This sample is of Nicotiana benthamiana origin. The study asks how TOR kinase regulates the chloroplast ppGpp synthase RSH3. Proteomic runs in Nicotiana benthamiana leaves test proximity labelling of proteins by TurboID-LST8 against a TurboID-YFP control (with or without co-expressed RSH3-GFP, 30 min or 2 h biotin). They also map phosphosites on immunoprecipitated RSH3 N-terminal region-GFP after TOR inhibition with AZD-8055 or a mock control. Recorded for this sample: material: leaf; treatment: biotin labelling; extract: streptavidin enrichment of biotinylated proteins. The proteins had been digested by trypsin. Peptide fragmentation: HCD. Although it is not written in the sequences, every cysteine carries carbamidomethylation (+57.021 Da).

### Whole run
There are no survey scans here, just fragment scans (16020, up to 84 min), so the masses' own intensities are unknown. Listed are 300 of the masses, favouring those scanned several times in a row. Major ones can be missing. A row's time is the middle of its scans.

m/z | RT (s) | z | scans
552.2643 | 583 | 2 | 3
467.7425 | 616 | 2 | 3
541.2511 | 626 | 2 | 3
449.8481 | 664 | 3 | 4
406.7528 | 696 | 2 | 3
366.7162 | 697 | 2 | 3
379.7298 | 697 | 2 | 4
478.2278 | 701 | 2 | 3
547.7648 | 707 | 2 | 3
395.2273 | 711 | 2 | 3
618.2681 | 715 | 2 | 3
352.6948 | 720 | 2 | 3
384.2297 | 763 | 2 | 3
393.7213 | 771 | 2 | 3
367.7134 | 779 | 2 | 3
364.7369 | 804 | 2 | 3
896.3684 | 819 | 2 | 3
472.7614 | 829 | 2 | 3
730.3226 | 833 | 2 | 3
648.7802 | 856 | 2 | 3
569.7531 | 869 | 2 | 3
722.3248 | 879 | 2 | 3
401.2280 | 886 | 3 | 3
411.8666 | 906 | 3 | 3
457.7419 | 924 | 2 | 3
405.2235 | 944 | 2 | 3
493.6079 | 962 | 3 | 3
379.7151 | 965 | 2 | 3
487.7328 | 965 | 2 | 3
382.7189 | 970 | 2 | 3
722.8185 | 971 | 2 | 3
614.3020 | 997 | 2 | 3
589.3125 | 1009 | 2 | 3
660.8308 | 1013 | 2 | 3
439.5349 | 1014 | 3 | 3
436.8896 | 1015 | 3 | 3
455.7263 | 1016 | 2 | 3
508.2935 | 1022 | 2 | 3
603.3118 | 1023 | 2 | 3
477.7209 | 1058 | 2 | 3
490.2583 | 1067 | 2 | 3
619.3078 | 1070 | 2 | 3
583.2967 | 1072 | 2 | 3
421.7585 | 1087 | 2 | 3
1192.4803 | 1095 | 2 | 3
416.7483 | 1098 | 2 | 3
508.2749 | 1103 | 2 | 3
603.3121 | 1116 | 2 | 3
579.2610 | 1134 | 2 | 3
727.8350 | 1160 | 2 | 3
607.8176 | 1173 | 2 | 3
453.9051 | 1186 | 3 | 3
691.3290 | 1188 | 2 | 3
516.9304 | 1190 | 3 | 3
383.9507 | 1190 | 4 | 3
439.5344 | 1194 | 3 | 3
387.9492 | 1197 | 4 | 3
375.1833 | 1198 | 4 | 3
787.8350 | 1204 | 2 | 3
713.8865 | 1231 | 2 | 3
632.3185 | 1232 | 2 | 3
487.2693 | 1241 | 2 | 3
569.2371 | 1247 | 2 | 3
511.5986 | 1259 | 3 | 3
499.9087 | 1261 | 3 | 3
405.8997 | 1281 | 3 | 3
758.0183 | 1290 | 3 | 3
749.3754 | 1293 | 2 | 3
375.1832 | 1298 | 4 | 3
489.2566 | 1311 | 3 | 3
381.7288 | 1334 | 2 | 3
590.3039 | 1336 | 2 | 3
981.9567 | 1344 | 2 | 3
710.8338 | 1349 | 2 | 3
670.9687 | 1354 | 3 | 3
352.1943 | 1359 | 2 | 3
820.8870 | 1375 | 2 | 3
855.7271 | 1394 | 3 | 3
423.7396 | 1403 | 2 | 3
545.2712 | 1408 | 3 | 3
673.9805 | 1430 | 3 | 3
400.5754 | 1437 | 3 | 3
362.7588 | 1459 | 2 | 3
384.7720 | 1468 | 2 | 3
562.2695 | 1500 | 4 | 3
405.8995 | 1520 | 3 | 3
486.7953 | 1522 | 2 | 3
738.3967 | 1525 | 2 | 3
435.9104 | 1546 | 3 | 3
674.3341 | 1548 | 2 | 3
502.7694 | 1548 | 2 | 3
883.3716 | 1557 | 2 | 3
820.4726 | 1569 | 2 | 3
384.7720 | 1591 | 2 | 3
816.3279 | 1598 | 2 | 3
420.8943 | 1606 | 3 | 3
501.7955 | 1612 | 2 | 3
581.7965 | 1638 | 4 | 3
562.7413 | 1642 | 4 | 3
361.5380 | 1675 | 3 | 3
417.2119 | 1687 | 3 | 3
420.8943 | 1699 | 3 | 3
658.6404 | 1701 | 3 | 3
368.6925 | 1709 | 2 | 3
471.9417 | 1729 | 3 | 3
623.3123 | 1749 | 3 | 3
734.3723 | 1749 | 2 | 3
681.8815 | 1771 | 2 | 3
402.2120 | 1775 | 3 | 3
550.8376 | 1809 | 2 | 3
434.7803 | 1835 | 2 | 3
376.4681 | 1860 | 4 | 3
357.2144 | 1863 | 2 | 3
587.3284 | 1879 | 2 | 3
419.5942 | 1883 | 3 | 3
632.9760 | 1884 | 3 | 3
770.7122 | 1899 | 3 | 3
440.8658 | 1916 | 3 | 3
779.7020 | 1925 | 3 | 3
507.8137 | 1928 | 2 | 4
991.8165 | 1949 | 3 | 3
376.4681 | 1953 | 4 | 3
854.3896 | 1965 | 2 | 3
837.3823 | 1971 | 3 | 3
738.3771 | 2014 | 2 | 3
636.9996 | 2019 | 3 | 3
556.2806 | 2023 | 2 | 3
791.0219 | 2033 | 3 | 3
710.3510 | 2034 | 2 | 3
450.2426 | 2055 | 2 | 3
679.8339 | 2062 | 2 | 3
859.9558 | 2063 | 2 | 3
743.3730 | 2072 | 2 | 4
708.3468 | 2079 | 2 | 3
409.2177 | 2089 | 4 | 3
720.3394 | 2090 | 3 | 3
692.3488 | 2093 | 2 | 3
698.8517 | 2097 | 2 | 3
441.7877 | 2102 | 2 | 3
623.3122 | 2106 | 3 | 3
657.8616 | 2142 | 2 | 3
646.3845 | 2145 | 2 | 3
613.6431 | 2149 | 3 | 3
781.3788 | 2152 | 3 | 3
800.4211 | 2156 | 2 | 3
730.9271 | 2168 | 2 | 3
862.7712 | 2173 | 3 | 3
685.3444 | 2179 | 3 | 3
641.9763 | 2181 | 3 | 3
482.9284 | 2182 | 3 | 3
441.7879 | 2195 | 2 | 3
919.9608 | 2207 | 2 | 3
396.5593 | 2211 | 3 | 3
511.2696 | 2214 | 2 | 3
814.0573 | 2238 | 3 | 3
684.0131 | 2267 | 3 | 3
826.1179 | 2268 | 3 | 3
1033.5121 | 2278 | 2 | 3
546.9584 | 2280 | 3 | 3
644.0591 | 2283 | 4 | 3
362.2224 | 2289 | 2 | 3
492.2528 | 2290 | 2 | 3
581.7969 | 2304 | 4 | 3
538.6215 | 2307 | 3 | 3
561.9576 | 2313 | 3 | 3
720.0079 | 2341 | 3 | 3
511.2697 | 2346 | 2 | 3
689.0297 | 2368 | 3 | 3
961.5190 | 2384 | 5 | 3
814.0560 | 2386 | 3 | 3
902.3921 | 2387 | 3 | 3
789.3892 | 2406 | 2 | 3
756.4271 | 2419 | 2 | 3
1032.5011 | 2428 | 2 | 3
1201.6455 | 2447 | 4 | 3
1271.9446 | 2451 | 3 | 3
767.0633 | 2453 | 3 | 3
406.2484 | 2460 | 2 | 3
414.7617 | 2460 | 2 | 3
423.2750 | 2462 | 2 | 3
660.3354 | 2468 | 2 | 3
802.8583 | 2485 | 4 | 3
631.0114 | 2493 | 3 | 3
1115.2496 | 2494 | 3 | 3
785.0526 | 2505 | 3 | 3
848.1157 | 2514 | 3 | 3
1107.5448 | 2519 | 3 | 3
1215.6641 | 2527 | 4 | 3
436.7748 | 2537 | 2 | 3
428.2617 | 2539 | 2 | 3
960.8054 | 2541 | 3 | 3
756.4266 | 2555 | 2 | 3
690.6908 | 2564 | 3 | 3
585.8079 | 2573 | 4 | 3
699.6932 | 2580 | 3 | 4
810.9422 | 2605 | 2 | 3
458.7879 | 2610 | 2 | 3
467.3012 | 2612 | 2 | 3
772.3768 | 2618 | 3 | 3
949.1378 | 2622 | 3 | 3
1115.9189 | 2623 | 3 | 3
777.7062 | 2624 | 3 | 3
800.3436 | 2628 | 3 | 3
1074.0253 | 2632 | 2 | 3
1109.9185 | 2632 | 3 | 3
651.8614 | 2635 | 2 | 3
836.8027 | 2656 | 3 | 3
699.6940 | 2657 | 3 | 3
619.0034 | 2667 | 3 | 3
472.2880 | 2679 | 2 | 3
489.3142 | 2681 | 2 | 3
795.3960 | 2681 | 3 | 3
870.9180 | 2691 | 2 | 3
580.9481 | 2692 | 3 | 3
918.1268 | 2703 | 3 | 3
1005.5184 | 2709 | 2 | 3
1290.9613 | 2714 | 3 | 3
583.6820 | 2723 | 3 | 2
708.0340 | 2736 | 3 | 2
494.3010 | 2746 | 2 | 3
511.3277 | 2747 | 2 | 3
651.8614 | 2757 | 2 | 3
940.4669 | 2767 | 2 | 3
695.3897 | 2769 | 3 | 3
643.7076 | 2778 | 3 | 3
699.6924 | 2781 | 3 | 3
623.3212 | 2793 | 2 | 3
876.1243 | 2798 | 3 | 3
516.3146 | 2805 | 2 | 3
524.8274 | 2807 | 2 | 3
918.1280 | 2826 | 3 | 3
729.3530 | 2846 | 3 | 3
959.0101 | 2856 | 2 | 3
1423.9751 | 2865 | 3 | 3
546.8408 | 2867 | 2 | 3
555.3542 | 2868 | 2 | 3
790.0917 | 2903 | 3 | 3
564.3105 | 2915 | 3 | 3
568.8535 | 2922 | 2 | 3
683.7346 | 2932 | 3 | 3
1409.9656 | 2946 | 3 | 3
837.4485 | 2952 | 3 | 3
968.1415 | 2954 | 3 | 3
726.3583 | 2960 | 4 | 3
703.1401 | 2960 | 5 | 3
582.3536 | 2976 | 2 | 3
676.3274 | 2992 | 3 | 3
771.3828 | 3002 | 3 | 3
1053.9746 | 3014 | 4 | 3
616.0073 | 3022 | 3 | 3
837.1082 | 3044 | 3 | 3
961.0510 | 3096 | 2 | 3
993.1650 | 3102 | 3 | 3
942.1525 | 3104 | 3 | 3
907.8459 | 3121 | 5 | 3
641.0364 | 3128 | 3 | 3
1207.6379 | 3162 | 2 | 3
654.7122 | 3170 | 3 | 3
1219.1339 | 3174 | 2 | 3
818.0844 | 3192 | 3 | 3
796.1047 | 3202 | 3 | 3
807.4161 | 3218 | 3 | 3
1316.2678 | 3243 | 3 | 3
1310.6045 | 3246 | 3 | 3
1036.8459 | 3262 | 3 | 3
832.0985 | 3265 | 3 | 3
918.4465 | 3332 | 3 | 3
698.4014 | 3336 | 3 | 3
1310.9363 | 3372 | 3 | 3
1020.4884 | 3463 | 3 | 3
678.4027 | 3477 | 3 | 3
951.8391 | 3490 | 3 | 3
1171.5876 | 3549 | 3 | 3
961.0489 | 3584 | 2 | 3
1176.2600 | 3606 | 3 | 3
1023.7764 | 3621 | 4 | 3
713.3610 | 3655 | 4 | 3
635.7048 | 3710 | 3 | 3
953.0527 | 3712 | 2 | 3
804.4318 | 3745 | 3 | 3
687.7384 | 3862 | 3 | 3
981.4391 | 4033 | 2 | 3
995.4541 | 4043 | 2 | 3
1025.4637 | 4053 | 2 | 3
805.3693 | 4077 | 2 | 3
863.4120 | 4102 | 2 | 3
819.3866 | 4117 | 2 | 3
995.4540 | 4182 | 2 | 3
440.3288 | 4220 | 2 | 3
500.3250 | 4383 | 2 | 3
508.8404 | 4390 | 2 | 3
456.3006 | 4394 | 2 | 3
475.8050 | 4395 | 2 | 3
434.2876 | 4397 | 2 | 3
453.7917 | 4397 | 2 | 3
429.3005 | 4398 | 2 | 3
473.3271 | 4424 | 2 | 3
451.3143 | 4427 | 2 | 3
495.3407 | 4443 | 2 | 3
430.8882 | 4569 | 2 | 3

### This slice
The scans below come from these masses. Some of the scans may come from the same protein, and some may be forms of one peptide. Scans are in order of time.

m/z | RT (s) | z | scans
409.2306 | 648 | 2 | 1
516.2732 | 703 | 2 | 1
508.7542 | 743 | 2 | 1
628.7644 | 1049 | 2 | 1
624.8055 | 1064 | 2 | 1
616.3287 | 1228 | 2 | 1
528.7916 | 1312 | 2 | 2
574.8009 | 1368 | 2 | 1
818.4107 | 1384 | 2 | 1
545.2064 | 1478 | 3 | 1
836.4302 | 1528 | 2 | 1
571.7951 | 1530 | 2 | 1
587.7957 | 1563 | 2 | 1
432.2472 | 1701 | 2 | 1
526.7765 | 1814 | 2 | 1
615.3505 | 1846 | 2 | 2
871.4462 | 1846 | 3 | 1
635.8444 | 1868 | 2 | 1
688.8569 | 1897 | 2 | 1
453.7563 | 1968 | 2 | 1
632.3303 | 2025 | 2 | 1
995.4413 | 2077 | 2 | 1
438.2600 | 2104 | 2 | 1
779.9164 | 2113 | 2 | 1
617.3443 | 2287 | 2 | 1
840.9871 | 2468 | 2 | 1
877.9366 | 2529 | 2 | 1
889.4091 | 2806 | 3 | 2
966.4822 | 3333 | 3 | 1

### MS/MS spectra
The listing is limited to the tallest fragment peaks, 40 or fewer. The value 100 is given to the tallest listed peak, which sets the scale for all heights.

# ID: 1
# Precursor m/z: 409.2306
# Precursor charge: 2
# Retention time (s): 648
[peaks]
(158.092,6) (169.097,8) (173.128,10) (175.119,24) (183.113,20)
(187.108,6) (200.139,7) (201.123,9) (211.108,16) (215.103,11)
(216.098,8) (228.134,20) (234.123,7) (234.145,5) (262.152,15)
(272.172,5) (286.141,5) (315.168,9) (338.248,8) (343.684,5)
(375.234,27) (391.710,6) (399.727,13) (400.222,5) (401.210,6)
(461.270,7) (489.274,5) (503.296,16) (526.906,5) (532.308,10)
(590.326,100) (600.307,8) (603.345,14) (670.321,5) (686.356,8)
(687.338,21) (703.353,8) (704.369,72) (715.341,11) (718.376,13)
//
Candidate sequences: {"LNSQLSR": "99%"}
From: Methyltransferase (LOC104231190, A0A1U7X7I6, Nicotiana sylvestris)
Marked peaks:
158.092 → y(1)-NH3
173.128 → internal-LS-CO
175.119 → y(1)
183.113 → internal-LS-H2O
200.139 → a(2)
201.123 → internal-LS
211.108 → b(2)-NH3
216.098 → internal-SQ
228.134 → b(2)
262.152 → y(2)
315.168 → b(3)
343.684 → y(6)-H2O^2+
375.234 → y(3)
400.222 → precursor-H2O^2+
503.296 → y(4)
590.326 → y(5)
686.356 → y(6)-H2O
687.338 → y(6)-NH3
704.369 → y(6)

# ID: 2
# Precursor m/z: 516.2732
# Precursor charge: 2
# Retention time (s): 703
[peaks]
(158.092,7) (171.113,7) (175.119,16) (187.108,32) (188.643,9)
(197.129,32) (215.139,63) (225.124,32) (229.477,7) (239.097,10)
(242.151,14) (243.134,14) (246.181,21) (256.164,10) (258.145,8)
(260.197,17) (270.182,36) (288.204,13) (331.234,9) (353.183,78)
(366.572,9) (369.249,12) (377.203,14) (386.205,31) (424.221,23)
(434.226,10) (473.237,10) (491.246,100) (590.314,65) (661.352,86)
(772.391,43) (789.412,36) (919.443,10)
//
Candidate sequences: {"ELQAVGGTEK": "99%"}
From: Sulfhydryl oxidase 2 isoform X1 (LOC107805354, A0AC58SD82, Nicotiana tabacum)
Marked peaks:
171.113 → internal-AV
215.139 → a(2)
225.124 → b(2)-H2O
242.151 → internal-LQ
243.134 → b(2)
258.145 → y(2)-H2O
353.183 → b(3)-H2O
377.203 → y(3)
386.205 → y(8)-H2O^2+
424.221 → b(4)-H2O
434.226 → y(4)
473.237 → y(5)-H2O
491.246 → y(5)
590.314 → y(6)
661.352 → y(7)
772.391 → y(8)-NH3
789.412 → y(8)

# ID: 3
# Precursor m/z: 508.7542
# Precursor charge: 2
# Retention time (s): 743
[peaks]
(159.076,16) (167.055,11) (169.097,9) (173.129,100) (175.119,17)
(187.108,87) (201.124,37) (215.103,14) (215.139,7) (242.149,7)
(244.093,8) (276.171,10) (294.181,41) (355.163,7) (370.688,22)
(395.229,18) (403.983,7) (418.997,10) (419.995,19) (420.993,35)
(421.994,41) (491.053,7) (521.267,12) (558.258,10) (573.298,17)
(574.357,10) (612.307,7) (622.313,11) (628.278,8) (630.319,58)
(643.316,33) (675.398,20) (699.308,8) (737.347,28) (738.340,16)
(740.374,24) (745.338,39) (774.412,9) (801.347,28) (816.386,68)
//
Candidate sequences: {"SLADGPTAER": "99%"}
From: Protein IQ-DOMAIN 1-like (LOC104226754, A0A1U7WIM3, Nicotiana sylvestris)
Marked peaks:
173.129 → a(2)
175.119 → y(1)
201.124 → b(2)
244.093 → internal-ADG
573.298 → y(5)
612.307 → y(6)-H2O
630.319 → y(6)
816.386 → y(8)

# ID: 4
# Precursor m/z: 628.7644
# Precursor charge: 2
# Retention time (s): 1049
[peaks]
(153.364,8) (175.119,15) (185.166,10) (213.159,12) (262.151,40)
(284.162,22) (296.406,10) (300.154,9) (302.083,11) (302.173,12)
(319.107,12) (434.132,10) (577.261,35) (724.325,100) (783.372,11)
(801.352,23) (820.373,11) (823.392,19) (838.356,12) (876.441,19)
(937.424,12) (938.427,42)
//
Candidate sequences: {"NGM(ox)DVFEADSR": "99%"}
From: Methyltransferase (LOC104231190, A0A1U7X7I6, Nicotiana sylvestris)
Marked peaks:
175.119 → y(1)
262.151 → y(2)
302.083 → b(3)-NH3
319.107 → b(3)
434.132 → b(4)
577.261 → y(5)
724.325 → y(6)
823.392 → y(7)
938.427 → y(8)

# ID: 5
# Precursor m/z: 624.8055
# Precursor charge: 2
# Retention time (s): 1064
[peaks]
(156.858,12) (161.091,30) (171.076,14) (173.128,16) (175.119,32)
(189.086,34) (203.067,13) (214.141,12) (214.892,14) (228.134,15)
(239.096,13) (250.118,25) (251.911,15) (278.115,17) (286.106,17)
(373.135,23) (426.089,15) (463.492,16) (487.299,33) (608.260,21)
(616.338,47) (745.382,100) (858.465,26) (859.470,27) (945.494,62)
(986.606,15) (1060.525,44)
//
Candidate sequences: {"TSDSLEEAQLR": "99%"}
From: Polyol transporter 5-like (LOC104246456, A0A1U7YBR7, Nicotiana sylvestris)
Marked peaks:
161.091 → a(2)
171.076 → b(2)-H2O
175.119 → y(1)
189.086 → b(2)
203.067 → internal-SD
286.106 → b(3)-H2O
373.135 → b(4)-H2O
487.299 → y(4)
616.338 → y(5)
745.382 → y(6)
858.465 → y(7)
859.470 → y(7) M+1
945.494 → y(8)
1060.525 → y(9)

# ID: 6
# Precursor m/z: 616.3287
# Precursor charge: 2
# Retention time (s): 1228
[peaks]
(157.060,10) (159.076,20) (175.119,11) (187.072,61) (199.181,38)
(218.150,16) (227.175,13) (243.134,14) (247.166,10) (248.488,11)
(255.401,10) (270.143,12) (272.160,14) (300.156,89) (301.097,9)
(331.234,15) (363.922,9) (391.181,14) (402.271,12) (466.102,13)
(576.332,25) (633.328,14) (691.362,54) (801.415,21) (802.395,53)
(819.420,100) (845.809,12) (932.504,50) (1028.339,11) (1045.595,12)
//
Candidate sequences: {"GELIQDSSAIAK": "99%"}
From: Cyclic nucleotide-gated ion channel 1-like (LOC104227310, A0A1U7WUD1, Nicotiana sylvestris)
Marked peaks:
159.076 → a(2)
187.072 → b(2)
199.181 → internal-LI-CO
218.150 → y(2)
227.175 → internal-LI
243.134 → internal-EL
272.160 → a(3)
300.156 → b(3)
331.234 → y(3)
402.271 → y(4)
576.332 → y(6)
691.362 → y(7)
801.415 → y(8)-H2O
802.395 → y(8)-NH3
819.420 → y(8)
932.504 → y(9)
1045.595 → y(10)

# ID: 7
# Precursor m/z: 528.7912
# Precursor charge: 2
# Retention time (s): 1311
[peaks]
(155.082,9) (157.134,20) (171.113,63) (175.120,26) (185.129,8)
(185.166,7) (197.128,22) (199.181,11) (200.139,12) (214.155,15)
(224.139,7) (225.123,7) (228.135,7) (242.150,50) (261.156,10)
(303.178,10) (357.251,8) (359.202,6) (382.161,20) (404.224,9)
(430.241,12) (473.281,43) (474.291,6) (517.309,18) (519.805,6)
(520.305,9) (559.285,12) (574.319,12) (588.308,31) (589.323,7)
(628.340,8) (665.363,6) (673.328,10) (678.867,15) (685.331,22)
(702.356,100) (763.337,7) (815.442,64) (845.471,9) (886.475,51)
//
Candidate sequences: {"GLAIM(ox)SRHR": "85%", "another sequence or form": "15%"}
From: Nuclear export mediator factor NEMF (LOC104238874, A0A1U7XHY0, Nicotiana sylvestris)
Marked peaks:
157.134 → internal-LA-CO
171.113 → b(2)
175.120 → y(1)
185.129 → internal-LA
214.155 → a(3)
224.139 → b(3)-H2O
242.150 → b(3)
685.331 → y(5)-NH3
702.356 → y(5)
815.442 → y(6)
886.475 → y(7)

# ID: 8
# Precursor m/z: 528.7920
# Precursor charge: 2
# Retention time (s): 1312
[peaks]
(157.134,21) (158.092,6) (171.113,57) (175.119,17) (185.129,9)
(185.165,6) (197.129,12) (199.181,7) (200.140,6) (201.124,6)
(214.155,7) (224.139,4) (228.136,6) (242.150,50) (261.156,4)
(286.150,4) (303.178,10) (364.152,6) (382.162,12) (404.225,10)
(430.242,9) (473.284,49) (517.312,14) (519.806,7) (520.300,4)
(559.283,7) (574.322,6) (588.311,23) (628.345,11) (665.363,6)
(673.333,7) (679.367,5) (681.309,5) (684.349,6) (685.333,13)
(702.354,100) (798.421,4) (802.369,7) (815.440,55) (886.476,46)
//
Same precursor as scan 7 and at about the same time. Shared peaks include that scan's b(2), b(3), y(1), y(5), y(6) and y(7).
Candidate sequences: {"GLAIM(ox)SRHR": "80%", "another sequence or form": "20%"}
From: Nuclear export mediator factor NEMF (LOC104238874, A0A1U7XHY0, Nicotiana sylvestris), if the peptide is right
Marked peaks:
157.134 → internal-LA-CO
158.092 → y(1)-NH3
171.113 → b(2)
175.119 → y(1)
185.129 → internal-LA
214.155 → a(3)
224.139 → b(3)-H2O
242.150 → b(3)
684.349 → y(5)-H2O
685.333 → y(5)-NH3
702.354 → y(5)
815.440 → y(6)
886.476 → y(7)

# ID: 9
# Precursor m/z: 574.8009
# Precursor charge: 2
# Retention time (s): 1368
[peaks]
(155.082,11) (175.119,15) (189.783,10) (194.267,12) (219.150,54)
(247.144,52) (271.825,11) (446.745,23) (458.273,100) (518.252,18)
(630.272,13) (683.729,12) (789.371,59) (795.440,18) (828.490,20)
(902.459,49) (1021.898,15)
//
Candidate sequences: {"VFITDDPSVR": "90%"}
From: Multiple C2 and transmembrane domain-containing protein 1-like (LOC104244648, A0A1U7Y905, Nicotiana sylvestris)
Marked peaks:
175.119 → y(1)
219.150 → a(2)
247.144 → b(2)
458.273 → y(4)
789.371 → y(7)
902.459 → y(8)

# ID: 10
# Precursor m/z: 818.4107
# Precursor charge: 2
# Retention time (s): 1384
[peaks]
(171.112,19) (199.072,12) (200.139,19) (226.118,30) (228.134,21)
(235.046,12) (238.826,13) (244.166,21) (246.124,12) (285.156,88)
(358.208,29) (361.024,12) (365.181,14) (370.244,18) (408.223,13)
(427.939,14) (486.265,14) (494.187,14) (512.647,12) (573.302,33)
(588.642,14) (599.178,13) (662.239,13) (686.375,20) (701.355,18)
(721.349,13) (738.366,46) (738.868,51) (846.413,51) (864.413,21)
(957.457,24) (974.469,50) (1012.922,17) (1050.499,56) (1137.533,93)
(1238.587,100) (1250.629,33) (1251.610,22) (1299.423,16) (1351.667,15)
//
Candidate sequences: {"VANLTYQCLSQNPK": "99%"}
From: non-specific serine/threonine protein kinase (LOC104234411, A0A1U7X297, Nicotiana sylvestris)
Marked peaks:
171.112 → b(2)
200.139 → internal-NL-CO
228.134 → internal-NL
244.166 → y(2)
285.156 → b(3)
358.208 → y(3)
486.265 → y(4)
573.302 → y(5)
686.375 → y(6)
846.413 → y(7)
957.457 → y(8)-NH3
974.469 → y(8)
1137.533 → y(9)
1238.587 → y(10)
1351.667 → y(11)

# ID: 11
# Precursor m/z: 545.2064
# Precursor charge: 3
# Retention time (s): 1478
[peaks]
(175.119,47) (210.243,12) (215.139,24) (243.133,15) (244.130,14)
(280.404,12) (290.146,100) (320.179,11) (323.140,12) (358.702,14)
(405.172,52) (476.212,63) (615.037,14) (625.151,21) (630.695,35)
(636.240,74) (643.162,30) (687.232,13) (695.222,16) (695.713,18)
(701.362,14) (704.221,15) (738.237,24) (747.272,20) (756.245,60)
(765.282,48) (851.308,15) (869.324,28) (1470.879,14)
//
Candidate sequences: unassigned

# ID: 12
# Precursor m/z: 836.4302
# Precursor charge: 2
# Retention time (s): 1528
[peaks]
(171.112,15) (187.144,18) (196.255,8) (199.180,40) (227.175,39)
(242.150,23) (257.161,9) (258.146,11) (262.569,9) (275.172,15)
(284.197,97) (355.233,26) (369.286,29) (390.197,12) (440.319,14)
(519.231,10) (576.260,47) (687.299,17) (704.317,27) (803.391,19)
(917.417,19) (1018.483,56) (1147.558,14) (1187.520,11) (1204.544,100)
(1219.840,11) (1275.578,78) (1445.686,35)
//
Candidate sequences: {"LLGLAGETNVQGEDQK": "99%"}
From: Fructose-1,6-bisphosphatase, cytosolic (LOC107807379, A0A1S4BE66, Nicotiana tabacum)
Marked peaks:
171.112 → internal-LG
199.180 → a(2)
227.175 → b(2)
242.150 → internal-GLA
257.161 → y(2)-H2O
258.146 → y(2)-NH3
275.172 → y(2)
284.197 → b(3)
355.233 → internal-LGLA
390.197 → y(3)
576.260 → y(5)
687.299 → y(6)-NH3
704.317 → y(6)
803.391 → y(7)
1018.483 → y(9)
1187.520 → y(11)-NH3
1204.544 → y(11)
1275.578 → y(12)
1445.686 → y(14)

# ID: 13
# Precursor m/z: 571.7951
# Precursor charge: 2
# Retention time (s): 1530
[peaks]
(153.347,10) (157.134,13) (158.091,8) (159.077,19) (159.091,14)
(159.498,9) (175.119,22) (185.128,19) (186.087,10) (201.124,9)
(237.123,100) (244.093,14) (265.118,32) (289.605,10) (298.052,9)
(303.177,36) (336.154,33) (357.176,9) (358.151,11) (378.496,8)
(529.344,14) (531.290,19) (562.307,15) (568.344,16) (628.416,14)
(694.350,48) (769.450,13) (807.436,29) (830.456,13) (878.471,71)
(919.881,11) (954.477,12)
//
Candidate sequences: {"TYALYLDQR": "99%"}
From: Clathrin assembly protein At2g25430 (LOC104211728, A0A1U7UY85, Nicotiana sylvestris)
Marked peaks:
157.134 → internal-AL-CO
158.091 → y(1)-NH3
175.119 → y(1)
185.128 → internal-AL
237.123 → a(2)
244.093 → internal-DQ
265.118 → b(2)
303.177 → y(2)
336.154 → b(3)
357.176 → internal-LDQ
531.290 → y(4)
694.350 → y(5)
807.436 → y(6)
878.471 → y(7)

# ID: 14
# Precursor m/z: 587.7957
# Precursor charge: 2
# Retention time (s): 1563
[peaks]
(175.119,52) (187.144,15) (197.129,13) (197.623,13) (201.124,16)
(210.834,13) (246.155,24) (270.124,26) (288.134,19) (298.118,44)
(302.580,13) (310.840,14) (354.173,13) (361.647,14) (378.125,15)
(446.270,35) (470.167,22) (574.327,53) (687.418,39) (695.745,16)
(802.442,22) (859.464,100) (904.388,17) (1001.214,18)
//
Candidate sequences: {"EWGDLQTVAR": "99%"}
From: Methyltransferase (LOC104231190, A0A1U7X7I6, Nicotiana sylvestris)
Marked peaks:
175.119 → y(1)
201.124 → internal-TV
246.155 → y(2)
288.134 → a(2)
298.118 → b(2)-H2O
446.270 → y(4)
470.167 → b(4)-H2O
574.327 → y(5)
687.418 → y(6)
802.442 → y(7)
859.464 → y(8)

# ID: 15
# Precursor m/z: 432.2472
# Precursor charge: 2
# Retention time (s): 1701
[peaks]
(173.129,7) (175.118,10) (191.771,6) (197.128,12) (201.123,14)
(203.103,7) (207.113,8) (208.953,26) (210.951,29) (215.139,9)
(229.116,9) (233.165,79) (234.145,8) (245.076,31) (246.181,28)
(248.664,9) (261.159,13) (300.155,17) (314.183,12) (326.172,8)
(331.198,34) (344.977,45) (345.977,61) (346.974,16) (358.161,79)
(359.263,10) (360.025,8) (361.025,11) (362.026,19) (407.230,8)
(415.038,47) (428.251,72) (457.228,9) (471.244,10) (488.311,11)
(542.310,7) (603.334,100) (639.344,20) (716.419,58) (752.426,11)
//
Candidate sequences: {"FLDELVK": "95%"}
From: Putative plasma membrane-associated cation-binding protein 1 (A0A286RNF4, Nicotiana benthamiana)
Marked peaks:
233.165 → a(2)
246.181 → y(2)
261.159 → b(2)
358.161 → internal-LDE
359.263 → y(3)
457.228 → internal-DELV
471.244 → internal-LDEL
488.311 → y(4)
603.334 → y(5)
716.419 → y(6)

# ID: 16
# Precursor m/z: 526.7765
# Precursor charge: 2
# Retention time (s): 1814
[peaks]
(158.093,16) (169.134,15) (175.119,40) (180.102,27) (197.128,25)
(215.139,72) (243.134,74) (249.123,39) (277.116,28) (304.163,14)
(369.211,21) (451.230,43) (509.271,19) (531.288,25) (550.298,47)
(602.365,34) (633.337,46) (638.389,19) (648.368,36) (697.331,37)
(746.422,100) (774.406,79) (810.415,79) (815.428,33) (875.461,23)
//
Candidate sequences: {"LELM(ox)VFER": "99%"}
From: Clathrin assembly protein At2g25430 (LOC104211728, A0A1U7UY85, Nicotiana sylvestris)
Marked peaks:
158.093 → y(1)-NH3
175.119 → y(1)
215.139 → a(2)
243.134 → b(2)
304.163 → y(2)
451.230 → y(3)
550.298 → y(4)
633.337 → y(5)-CH4SO
697.331 → y(5)
746.422 → y(6)-CH4SO
810.415 → y(6)
875.461 → y(7)-CH4SO

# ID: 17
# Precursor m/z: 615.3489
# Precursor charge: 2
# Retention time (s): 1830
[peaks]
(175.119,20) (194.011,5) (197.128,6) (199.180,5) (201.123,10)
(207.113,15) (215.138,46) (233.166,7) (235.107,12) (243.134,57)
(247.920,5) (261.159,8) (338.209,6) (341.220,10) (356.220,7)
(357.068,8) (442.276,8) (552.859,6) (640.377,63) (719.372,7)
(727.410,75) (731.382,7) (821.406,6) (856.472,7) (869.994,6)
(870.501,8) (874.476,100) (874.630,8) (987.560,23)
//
Candidate sequences: {"ELIFSPTPAVR": "99%"}
From: Polyol transporter 5-like (LOC104246456, A0A1U7YBR7, Nicotiana sylvestris)
Marked peaks:
175.119 → y(1)
207.113 → internal-FS-CO
215.138 → a(2)
233.166 → internal-IF-CO
235.107 → internal-FS
243.134 → b(2)
261.159 → internal-IF
338.209 → b(3)-H2O
356.220 → b(3)
442.276 → y(4)
640.377 → y(6)
727.410 → y(7)
856.472 → y(8)-H2O
874.476 → y(8)
987.560 → y(9)

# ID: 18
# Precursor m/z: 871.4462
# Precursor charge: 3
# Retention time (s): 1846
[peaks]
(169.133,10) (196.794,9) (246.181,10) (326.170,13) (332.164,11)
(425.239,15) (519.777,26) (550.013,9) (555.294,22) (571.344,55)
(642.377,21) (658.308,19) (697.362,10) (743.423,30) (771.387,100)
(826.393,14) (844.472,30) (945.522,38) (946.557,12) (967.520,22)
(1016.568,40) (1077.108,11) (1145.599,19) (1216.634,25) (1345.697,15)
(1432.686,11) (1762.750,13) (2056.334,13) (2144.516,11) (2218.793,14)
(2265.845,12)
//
Candidate sequences: {"KEEEAAIPVAAASEAEATTTAPVEVK": "99%"}
From: Putative plasma membrane-associated cation-binding protein 1 (A0A286RNF4, Nicotiana benthamiana)
Marked peaks:
246.181 → y(2)
326.170 → internal-PVE
425.239 → internal-PVEV
519.777 → b(10)^2+
555.294 → b(11)^2+
571.344 → y(5)
642.377 → y(6)
658.308 → b(6)
743.423 → y(7)
771.387 → b(7)
844.472 → y(8)
945.522 → y(9)
967.520 → b(9)
1016.568 → y(10)
1145.599 → y(11)
1216.634 → y(12)
1345.697 → y(13)

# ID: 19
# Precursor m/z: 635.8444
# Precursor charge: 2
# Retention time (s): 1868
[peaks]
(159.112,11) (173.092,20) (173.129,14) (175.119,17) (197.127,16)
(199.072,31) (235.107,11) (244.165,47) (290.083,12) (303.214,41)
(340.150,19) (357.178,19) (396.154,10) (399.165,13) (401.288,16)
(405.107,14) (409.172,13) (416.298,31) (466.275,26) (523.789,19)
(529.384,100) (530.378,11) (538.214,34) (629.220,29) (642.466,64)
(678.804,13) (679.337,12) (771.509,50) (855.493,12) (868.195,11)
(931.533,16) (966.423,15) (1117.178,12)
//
Candidate sequences: {"(pyro)-QLDCEILIRK": "99%"}
From: Biotin carboxyl carrier protein of acetyl-CoA carboxylase (LOC104211915, A0A1U7UYW6, Nicotiana sylvestris)
Marked peaks:
197.127 → a(2)
290.083 → internal-CE
303.214 → y(2)
340.150 → b(3)
405.107 → internal-DCE
416.298 → y(3)
466.275 → y(7)^2+
523.789 → y(8)^2+
529.384 → y(4)
629.220 → b(5)
642.466 → y(5)
771.509 → y(6)
931.533 → y(7)

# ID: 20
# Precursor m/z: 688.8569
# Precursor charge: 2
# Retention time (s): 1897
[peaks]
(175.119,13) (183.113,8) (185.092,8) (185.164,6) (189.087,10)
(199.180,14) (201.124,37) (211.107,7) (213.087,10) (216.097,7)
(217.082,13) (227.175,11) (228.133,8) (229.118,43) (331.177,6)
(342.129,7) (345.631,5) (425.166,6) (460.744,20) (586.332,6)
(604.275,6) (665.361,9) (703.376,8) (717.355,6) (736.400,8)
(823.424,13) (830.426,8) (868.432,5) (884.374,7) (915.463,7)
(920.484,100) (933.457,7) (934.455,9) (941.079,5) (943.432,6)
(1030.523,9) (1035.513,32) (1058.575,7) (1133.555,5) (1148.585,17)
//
Candidate sequences: {"EVIDPSATIEFR": "99%"}
From: UDP-glucuronate decarboxylase (LOC104246276, A0A1U7YB65, Nicotiana sylvestris)
Marked peaks:
175.119 → y(1)
185.092 → internal-PS
201.124 → a(2)
211.107 → b(2)-H2O
213.087 → internal-DP
229.118 → b(2)
460.744 → y(8)^2+
665.361 → y(5)
736.400 → y(6)
823.424 → y(7)
920.484 → y(8)
1035.513 → y(9)
1148.585 → y(10)

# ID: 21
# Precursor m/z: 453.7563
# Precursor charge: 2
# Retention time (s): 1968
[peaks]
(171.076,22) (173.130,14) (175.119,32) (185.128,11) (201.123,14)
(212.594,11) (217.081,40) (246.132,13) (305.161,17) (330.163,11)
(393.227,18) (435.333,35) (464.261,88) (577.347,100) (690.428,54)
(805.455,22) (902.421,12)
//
Candidate sequences: {"TVELAAFR": "99%"}
From: Uncharacterized protein LOC104225626 (LOC104225626, A0A1U7WM85, Nicotiana sylvestris)
Marked peaks:
173.130 → a(2)
175.119 → y(1)
185.128 → internal-LA
201.123 → b(2)
305.161 → y(2)-NH3
330.163 → b(3)
393.227 → y(3)
464.261 → y(4)
577.347 → y(5)
805.455 → y(7)

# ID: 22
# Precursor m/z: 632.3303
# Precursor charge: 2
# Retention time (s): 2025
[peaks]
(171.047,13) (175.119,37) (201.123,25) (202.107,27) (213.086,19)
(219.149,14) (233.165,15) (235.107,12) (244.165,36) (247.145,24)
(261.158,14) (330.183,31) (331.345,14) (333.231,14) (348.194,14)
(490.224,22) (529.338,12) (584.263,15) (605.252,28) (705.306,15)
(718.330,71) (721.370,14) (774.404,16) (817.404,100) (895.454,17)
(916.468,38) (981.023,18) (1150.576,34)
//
Candidate sequences: {"ISFVVLDEADR": "99%"}
From: RNA helicase (LOC104242700, A0A1U7XYT2, Nicotiana sylvestris)
Marked peaks:
175.119 → y(1)
201.123 → b(2)
219.149 → internal-FV-CO
235.107 → internal-SF
247.145 → internal-FV
330.183 → b(3)-H2O
348.194 → b(3)
490.224 → y(4)
605.252 → y(5)
718.330 → y(6)
817.404 → y(7)
916.468 → y(8)
1150.576 → y(10)

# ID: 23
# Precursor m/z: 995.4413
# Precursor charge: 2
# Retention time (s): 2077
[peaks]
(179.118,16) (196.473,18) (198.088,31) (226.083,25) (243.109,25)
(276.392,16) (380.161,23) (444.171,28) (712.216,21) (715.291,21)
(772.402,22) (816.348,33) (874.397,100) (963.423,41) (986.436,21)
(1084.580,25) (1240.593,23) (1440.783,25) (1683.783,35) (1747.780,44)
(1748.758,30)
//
Candidate sequences: {"QNPGSSDLDIFTYEEM(ox)K": "90%"}
From: non-specific serine/threonine protein kinase (LOC104234411, A0A1U7X297, Nicotiana sylvestris)
Marked peaks:
226.083 → b(2)-NH3
243.109 → b(2)
380.161 → b(4)-NH3
444.171 → internal-PGSSD
715.291 → y(5)
816.348 → y(6)
874.397 → y(15)^2+
963.423 → y(7)
986.436 → precursor-H2O^2+
1683.783 → y(15)-CH4SO
1747.780 → y(15)

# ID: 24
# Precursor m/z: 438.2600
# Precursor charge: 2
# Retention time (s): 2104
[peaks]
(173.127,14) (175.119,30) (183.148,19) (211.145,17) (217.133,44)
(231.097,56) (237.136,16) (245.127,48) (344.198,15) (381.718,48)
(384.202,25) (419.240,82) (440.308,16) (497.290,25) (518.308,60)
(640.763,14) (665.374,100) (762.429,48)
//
Candidate sequences: {"LPFVPFR": "99%"}
From: Calcium load-activated calcium channel (LOC104215864, A0A1U7VQB4, Nicotiana sylvestris)
Marked peaks:
175.119 → y(1)
183.148 → a(2)
211.145 → b(2)
217.133 → internal-PF-CO
245.127 → internal-PF
344.198 → internal-PFV
381.718 → y(6)^2+
419.240 → y(3)
518.308 → y(4)
665.374 → y(5)
762.429 → y(6)

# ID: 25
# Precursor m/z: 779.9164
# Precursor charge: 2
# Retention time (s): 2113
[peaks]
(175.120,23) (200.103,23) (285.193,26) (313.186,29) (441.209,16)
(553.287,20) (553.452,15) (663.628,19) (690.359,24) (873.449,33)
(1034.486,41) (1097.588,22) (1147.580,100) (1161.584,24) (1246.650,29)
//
Candidate sequences: {"AAGLVLNTECEILR": "90%"}
From: Uncharacterized protein LOC104233865 (LOC104233865, A0A1U7XGN4, Nicotiana sylvestris)
Marked peaks:
175.120 → y(1)
200.103 → b(3)
285.193 → a(4)
313.186 → b(4)
690.359 → y(5)
1034.486 → y(8)
1147.580 → y(9)
1246.650 → y(10)

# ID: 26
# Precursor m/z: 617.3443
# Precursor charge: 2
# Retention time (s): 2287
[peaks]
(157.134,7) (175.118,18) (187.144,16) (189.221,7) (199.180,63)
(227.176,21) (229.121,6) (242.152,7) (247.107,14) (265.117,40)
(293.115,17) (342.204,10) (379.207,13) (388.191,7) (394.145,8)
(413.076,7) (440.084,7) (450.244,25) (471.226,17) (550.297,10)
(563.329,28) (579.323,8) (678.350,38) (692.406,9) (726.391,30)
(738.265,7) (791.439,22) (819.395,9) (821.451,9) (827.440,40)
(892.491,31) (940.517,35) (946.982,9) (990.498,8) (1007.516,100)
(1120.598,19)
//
Candidate sequences: {"LLDTLQEFVR": "99%"}
From: a variant or close relative of Clathrin assembly protein At2g25430 (LOC104211728, A0A1U7UY85, Nicotiana sylvestris)
Marked peaks:
175.118 → y(1)
199.180 → a(2)
227.176 → b(2)
242.152 → internal-LQ
342.204 → b(3)
550.297 → y(4)
678.350 → y(5)
791.439 → y(6)
892.491 → y(7)
990.498 → y(8)-NH3
1007.516 → y(8)
1120.598 → y(9)

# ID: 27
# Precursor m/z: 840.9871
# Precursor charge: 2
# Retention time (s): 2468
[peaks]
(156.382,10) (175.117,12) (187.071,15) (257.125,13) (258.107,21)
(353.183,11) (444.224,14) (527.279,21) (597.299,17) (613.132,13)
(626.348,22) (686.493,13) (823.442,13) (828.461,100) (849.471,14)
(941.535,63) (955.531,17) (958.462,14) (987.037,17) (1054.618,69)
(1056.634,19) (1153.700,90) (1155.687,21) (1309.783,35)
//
Candidate sequences: {"GEALGVVIIPLNTVER with an M+1 precursor": "99%"}
From: Multiple C2 and transmembrane domain-containing protein 1-like (LOC104244648, A0A1U7Y905, Nicotiana sylvestris)
Marked peaks:
175.117 → y(1)
187.071 → b(2)
258.107 → b(3)
353.183 → b(4)-H2O
527.279 → b(6)
626.348 → b(7)
828.461 → y(7)
941.535 → y(8)
1054.618 → y(9)
1153.700 → y(10)
1309.783 → y(12)

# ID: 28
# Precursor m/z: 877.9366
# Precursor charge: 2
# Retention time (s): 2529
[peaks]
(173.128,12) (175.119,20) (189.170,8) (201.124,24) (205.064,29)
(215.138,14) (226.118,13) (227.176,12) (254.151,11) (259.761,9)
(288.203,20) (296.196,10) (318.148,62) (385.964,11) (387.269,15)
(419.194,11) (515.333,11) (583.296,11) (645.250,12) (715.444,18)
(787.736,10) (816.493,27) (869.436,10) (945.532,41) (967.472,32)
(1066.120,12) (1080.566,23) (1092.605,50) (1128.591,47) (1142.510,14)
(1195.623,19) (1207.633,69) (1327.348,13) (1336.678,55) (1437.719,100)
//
Candidate sequences: {"M(ox)GLTEDFETSLQVLR": "99%"}
From: Sugar transporter ERD6-like 6 (LOC104212635, A0A1U7UW47, Nicotiana sylvestris)
Marked peaks:
173.128 → internal-SL-CO
175.119 → y(1)
201.124 → internal-SL
205.064 → b(2)
215.138 → internal-LT
254.151 → b(3)-CH4SO
288.203 → y(2)
318.148 → b(3)
387.269 → y(3)
419.194 → b(4)
515.333 → y(4)
645.250 → b(6)-H2O
715.444 → y(6)
816.493 → y(7)
945.532 → y(8)
1092.605 → y(9)
1207.633 → y(10)
1336.678 → y(11)
1437.719 → y(12)

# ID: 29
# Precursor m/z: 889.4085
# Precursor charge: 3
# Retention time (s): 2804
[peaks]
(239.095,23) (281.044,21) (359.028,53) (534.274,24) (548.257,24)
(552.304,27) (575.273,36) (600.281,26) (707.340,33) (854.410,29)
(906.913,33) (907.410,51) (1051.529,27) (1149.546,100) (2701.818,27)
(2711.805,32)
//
Candidate sequences: {"EGPYFIFPGGGTM(ox)FPDGAEQYIEK": "60%", "another sequence or form": "40%"}
From: Methyltransferase (LOC104231190, A0A1U7X7I6, Nicotiana sylvestris), if the peptide is right
Marked peaks:
552.304 → y(4)
575.273 → y(10)^2+
707.340 → b(6)
854.410 → b(7)
906.913 → y(17)^2+
907.410 → y(17)^2+ M+1
1149.546 → y(10)

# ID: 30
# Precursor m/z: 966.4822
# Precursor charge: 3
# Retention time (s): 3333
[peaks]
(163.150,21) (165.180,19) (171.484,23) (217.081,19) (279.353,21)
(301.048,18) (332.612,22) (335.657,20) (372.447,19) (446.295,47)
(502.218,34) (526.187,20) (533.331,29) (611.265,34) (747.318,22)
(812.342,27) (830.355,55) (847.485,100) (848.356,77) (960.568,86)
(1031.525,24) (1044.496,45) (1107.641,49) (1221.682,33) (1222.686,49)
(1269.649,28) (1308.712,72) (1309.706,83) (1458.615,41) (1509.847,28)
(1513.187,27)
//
Candidate sequences: {"SPSETSSATPVSEESISNFISQVSSLVK": "90%"}
From: Biotin carboxyl carrier protein of acetyl-CoA carboxylase (LOC104211915, A0A1U7UYW6, Nicotiana sylvestris)
Marked peaks:
217.081 → internal-SE
446.295 → y(4)
502.218 → b(5)
533.331 → y(5)
747.318 → b(8)
830.355 → b(9)-H2O
847.485 → y(8)
848.356 → b(9)
960.568 → y(9)
1044.496 → b(11)
1107.641 → y(10)
1221.682 → y(11)
1222.686 → y(11) M+1
1308.712 → y(12)
1309.706 → y(12) M+1
1458.615 → b(15)-H2O

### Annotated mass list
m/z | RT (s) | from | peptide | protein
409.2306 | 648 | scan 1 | LNSQLSR | Methyltransferase (A0A1U7X7I6)
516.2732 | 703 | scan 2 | ELQAVGGTEK | Sulfhydryl oxidase 2 isoform X1 (A0AC58SD82)
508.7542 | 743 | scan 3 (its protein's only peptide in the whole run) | SLADGPTAER | Protein IQ-DOMAIN 1-like (A0A1U7WIM3) (rests on one peptide)
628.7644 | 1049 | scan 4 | NGM(ox)DVFEADSR | Methyltransferase (A0A1U7X7I6)
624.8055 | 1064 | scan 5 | TSDSLEEAQLR | Polyol transporter 5-like (A0A1U7YBR7)
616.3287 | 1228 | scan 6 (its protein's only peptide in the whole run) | GELIQDSSAIAK | Cyclic nucleotide-gated ion channel 1-like (A0A1U7WUD1) (rests on one peptide)
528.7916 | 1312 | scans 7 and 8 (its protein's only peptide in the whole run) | GLAIM(ox)SRHR | Nuclear export mediator factor NEMF (A0A1U7XHY0) (rests on one peptide)
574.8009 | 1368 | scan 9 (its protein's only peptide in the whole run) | VFITDDPSVR | Multiple C2 and transmembrane domain-containing protein 1-like (A0A1U7Y905) (rests on one peptide)
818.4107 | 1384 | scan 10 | VANLTYQCLSQNPK | non-specific serine/threonine protein kinase (A0A1U7X297)
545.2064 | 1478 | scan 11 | unlabelled | -
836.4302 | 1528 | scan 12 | LLGLAGETNVQGEDQK | Fructose-1,6-bisphosphatase, cytosolic (A0A1S4BE66)
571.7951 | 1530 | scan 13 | TYALYLDQR | Clathrin assembly protein At2g25430 (A0A1U7UY85)
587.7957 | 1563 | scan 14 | EWGDLQTVAR | Methyltransferase (A0A1U7X7I6)
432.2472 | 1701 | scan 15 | FLDELVK | Putative plasma membrane-associated cation-binding protein 1 (A0A286RNF4)
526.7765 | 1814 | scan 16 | LELM(ox)VFER | Clathrin assembly protein At2g25430 (A0A1U7UY85)
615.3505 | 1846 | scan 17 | ELIFSPTPAVR | Polyol transporter 5-like (A0A1U7YBR7)
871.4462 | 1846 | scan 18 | KEEEAAIPVAAASEAEATTTAPVEVK | Putative plasma membrane-associated cation-binding protein 1 (A0A286RNF4)
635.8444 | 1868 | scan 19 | (pyro)-QLDCEILIRK | Biotin carboxyl carrier protein of acetyl-CoA carboxylase (A0A1U7UYW6)
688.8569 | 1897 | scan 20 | EVIDPSATIEFR | UDP-glucuronate decarboxylase (A0A1U7YB65)
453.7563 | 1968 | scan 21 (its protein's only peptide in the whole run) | TVELAAFR | Uncharacterized protein LOC104225626 (A0A1U7WM85) (rests on one peptide)
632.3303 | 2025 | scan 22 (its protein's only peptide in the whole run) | ISFVVLDEADR | RNA helicase (A0A1U7XYT2) (rests on one peptide)
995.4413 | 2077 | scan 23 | QNPGSSDLDIFTYEEM(ox)K | non-specific serine/threonine protein kinase (A0A1U7X297)
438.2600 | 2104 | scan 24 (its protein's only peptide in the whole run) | LPFVPFR | Calcium load-activated calcium channel (A0A1U7VQB4) (rests on one peptide)
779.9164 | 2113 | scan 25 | AAGLVLNTECEILR | Uncharacterized protein LOC104233865 (A0A1U7XGN4)
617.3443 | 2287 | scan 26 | LLDTLQEFVR | a variant or close relative of Clathrin assembly protein At2g25430 (A0A1U7UY85)
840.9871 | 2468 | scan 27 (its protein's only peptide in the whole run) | GEALGVVIIPLNTVER with an M+1 precursor | Multiple C2 and transmembrane domain-containing protein 1-like (A0A1U7Y905) (rests on one peptide)
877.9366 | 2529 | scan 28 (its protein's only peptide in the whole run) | M(ox)GLTEDFETSLQVLR | Sugar transporter ERD6-like 6 (A0A1U7UW47) (rests on one peptide)
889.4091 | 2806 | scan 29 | EGPYFIFPGGGTM(ox)FPDGAEQYIEK (uncertain) | Methyltransferase (A0A1U7X7I6), if the peptide is right
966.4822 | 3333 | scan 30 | SPSETSSATPVSEESISNFISQVSSLVK | Biotin carboxyl carrier protein of acetyl-CoA carboxylase (A0A1U7UYW6)

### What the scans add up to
- Scans 1, 4 and 14: 3 peptides of Methyltransferase (LOC104231190, A0A1U7X7I6, Nicotiana sylvestris). These scans cover residues 98-104, 314-323 and 411-421 of its 599 residues. Scan 29 may belong here too.
- Scans 5 and 17: 2 peptides of Polyol transporter 5-like (LOC104246456, A0A1U7YBR7, Nicotiana sylvestris). These scans cover residues 236-246 and 279-289 of its 534 residues.
- Scans 9 and 27: 2 peptides of Multiple C2 and transmembrane domain-containing protein 1-like (LOC104244648, A0A1U7Y905, Nicotiana sylvestris). These scans cover residues 127-136 and 513-528 of its 1009 residues.
- Scans 10 and 23: 2 peptides of non-specific serine/threonine protein kinase (LOC104234411, A0A1U7X297, Nicotiana sylvestris). These scans cover residues 65-81 and 339-352 of its 444 residues.
- Scans 13, 16 and 26: 3 peptides of Clathrin assembly protein At2g25430 (LOC104211728, A0A1U7UY85, Nicotiana sylvestris) or of its close relatives.
- Scans 15 and 18: 2 peptides of Putative plasma membrane-associated cation-binding protein 1 (A0A286RNF4, Nicotiana benthamiana). These scans cover residues 88-94 and 136-161 of its 238 residues.
- Scans 19 and 30: 2 peptides of Biotin carboxyl carrier protein of acetyl-CoA carboxylase (LOC104211915, A0A1U7UYW6, Nicotiana sylvestris). These scans cover residues 99-126 and 140-149 of its 289 residues.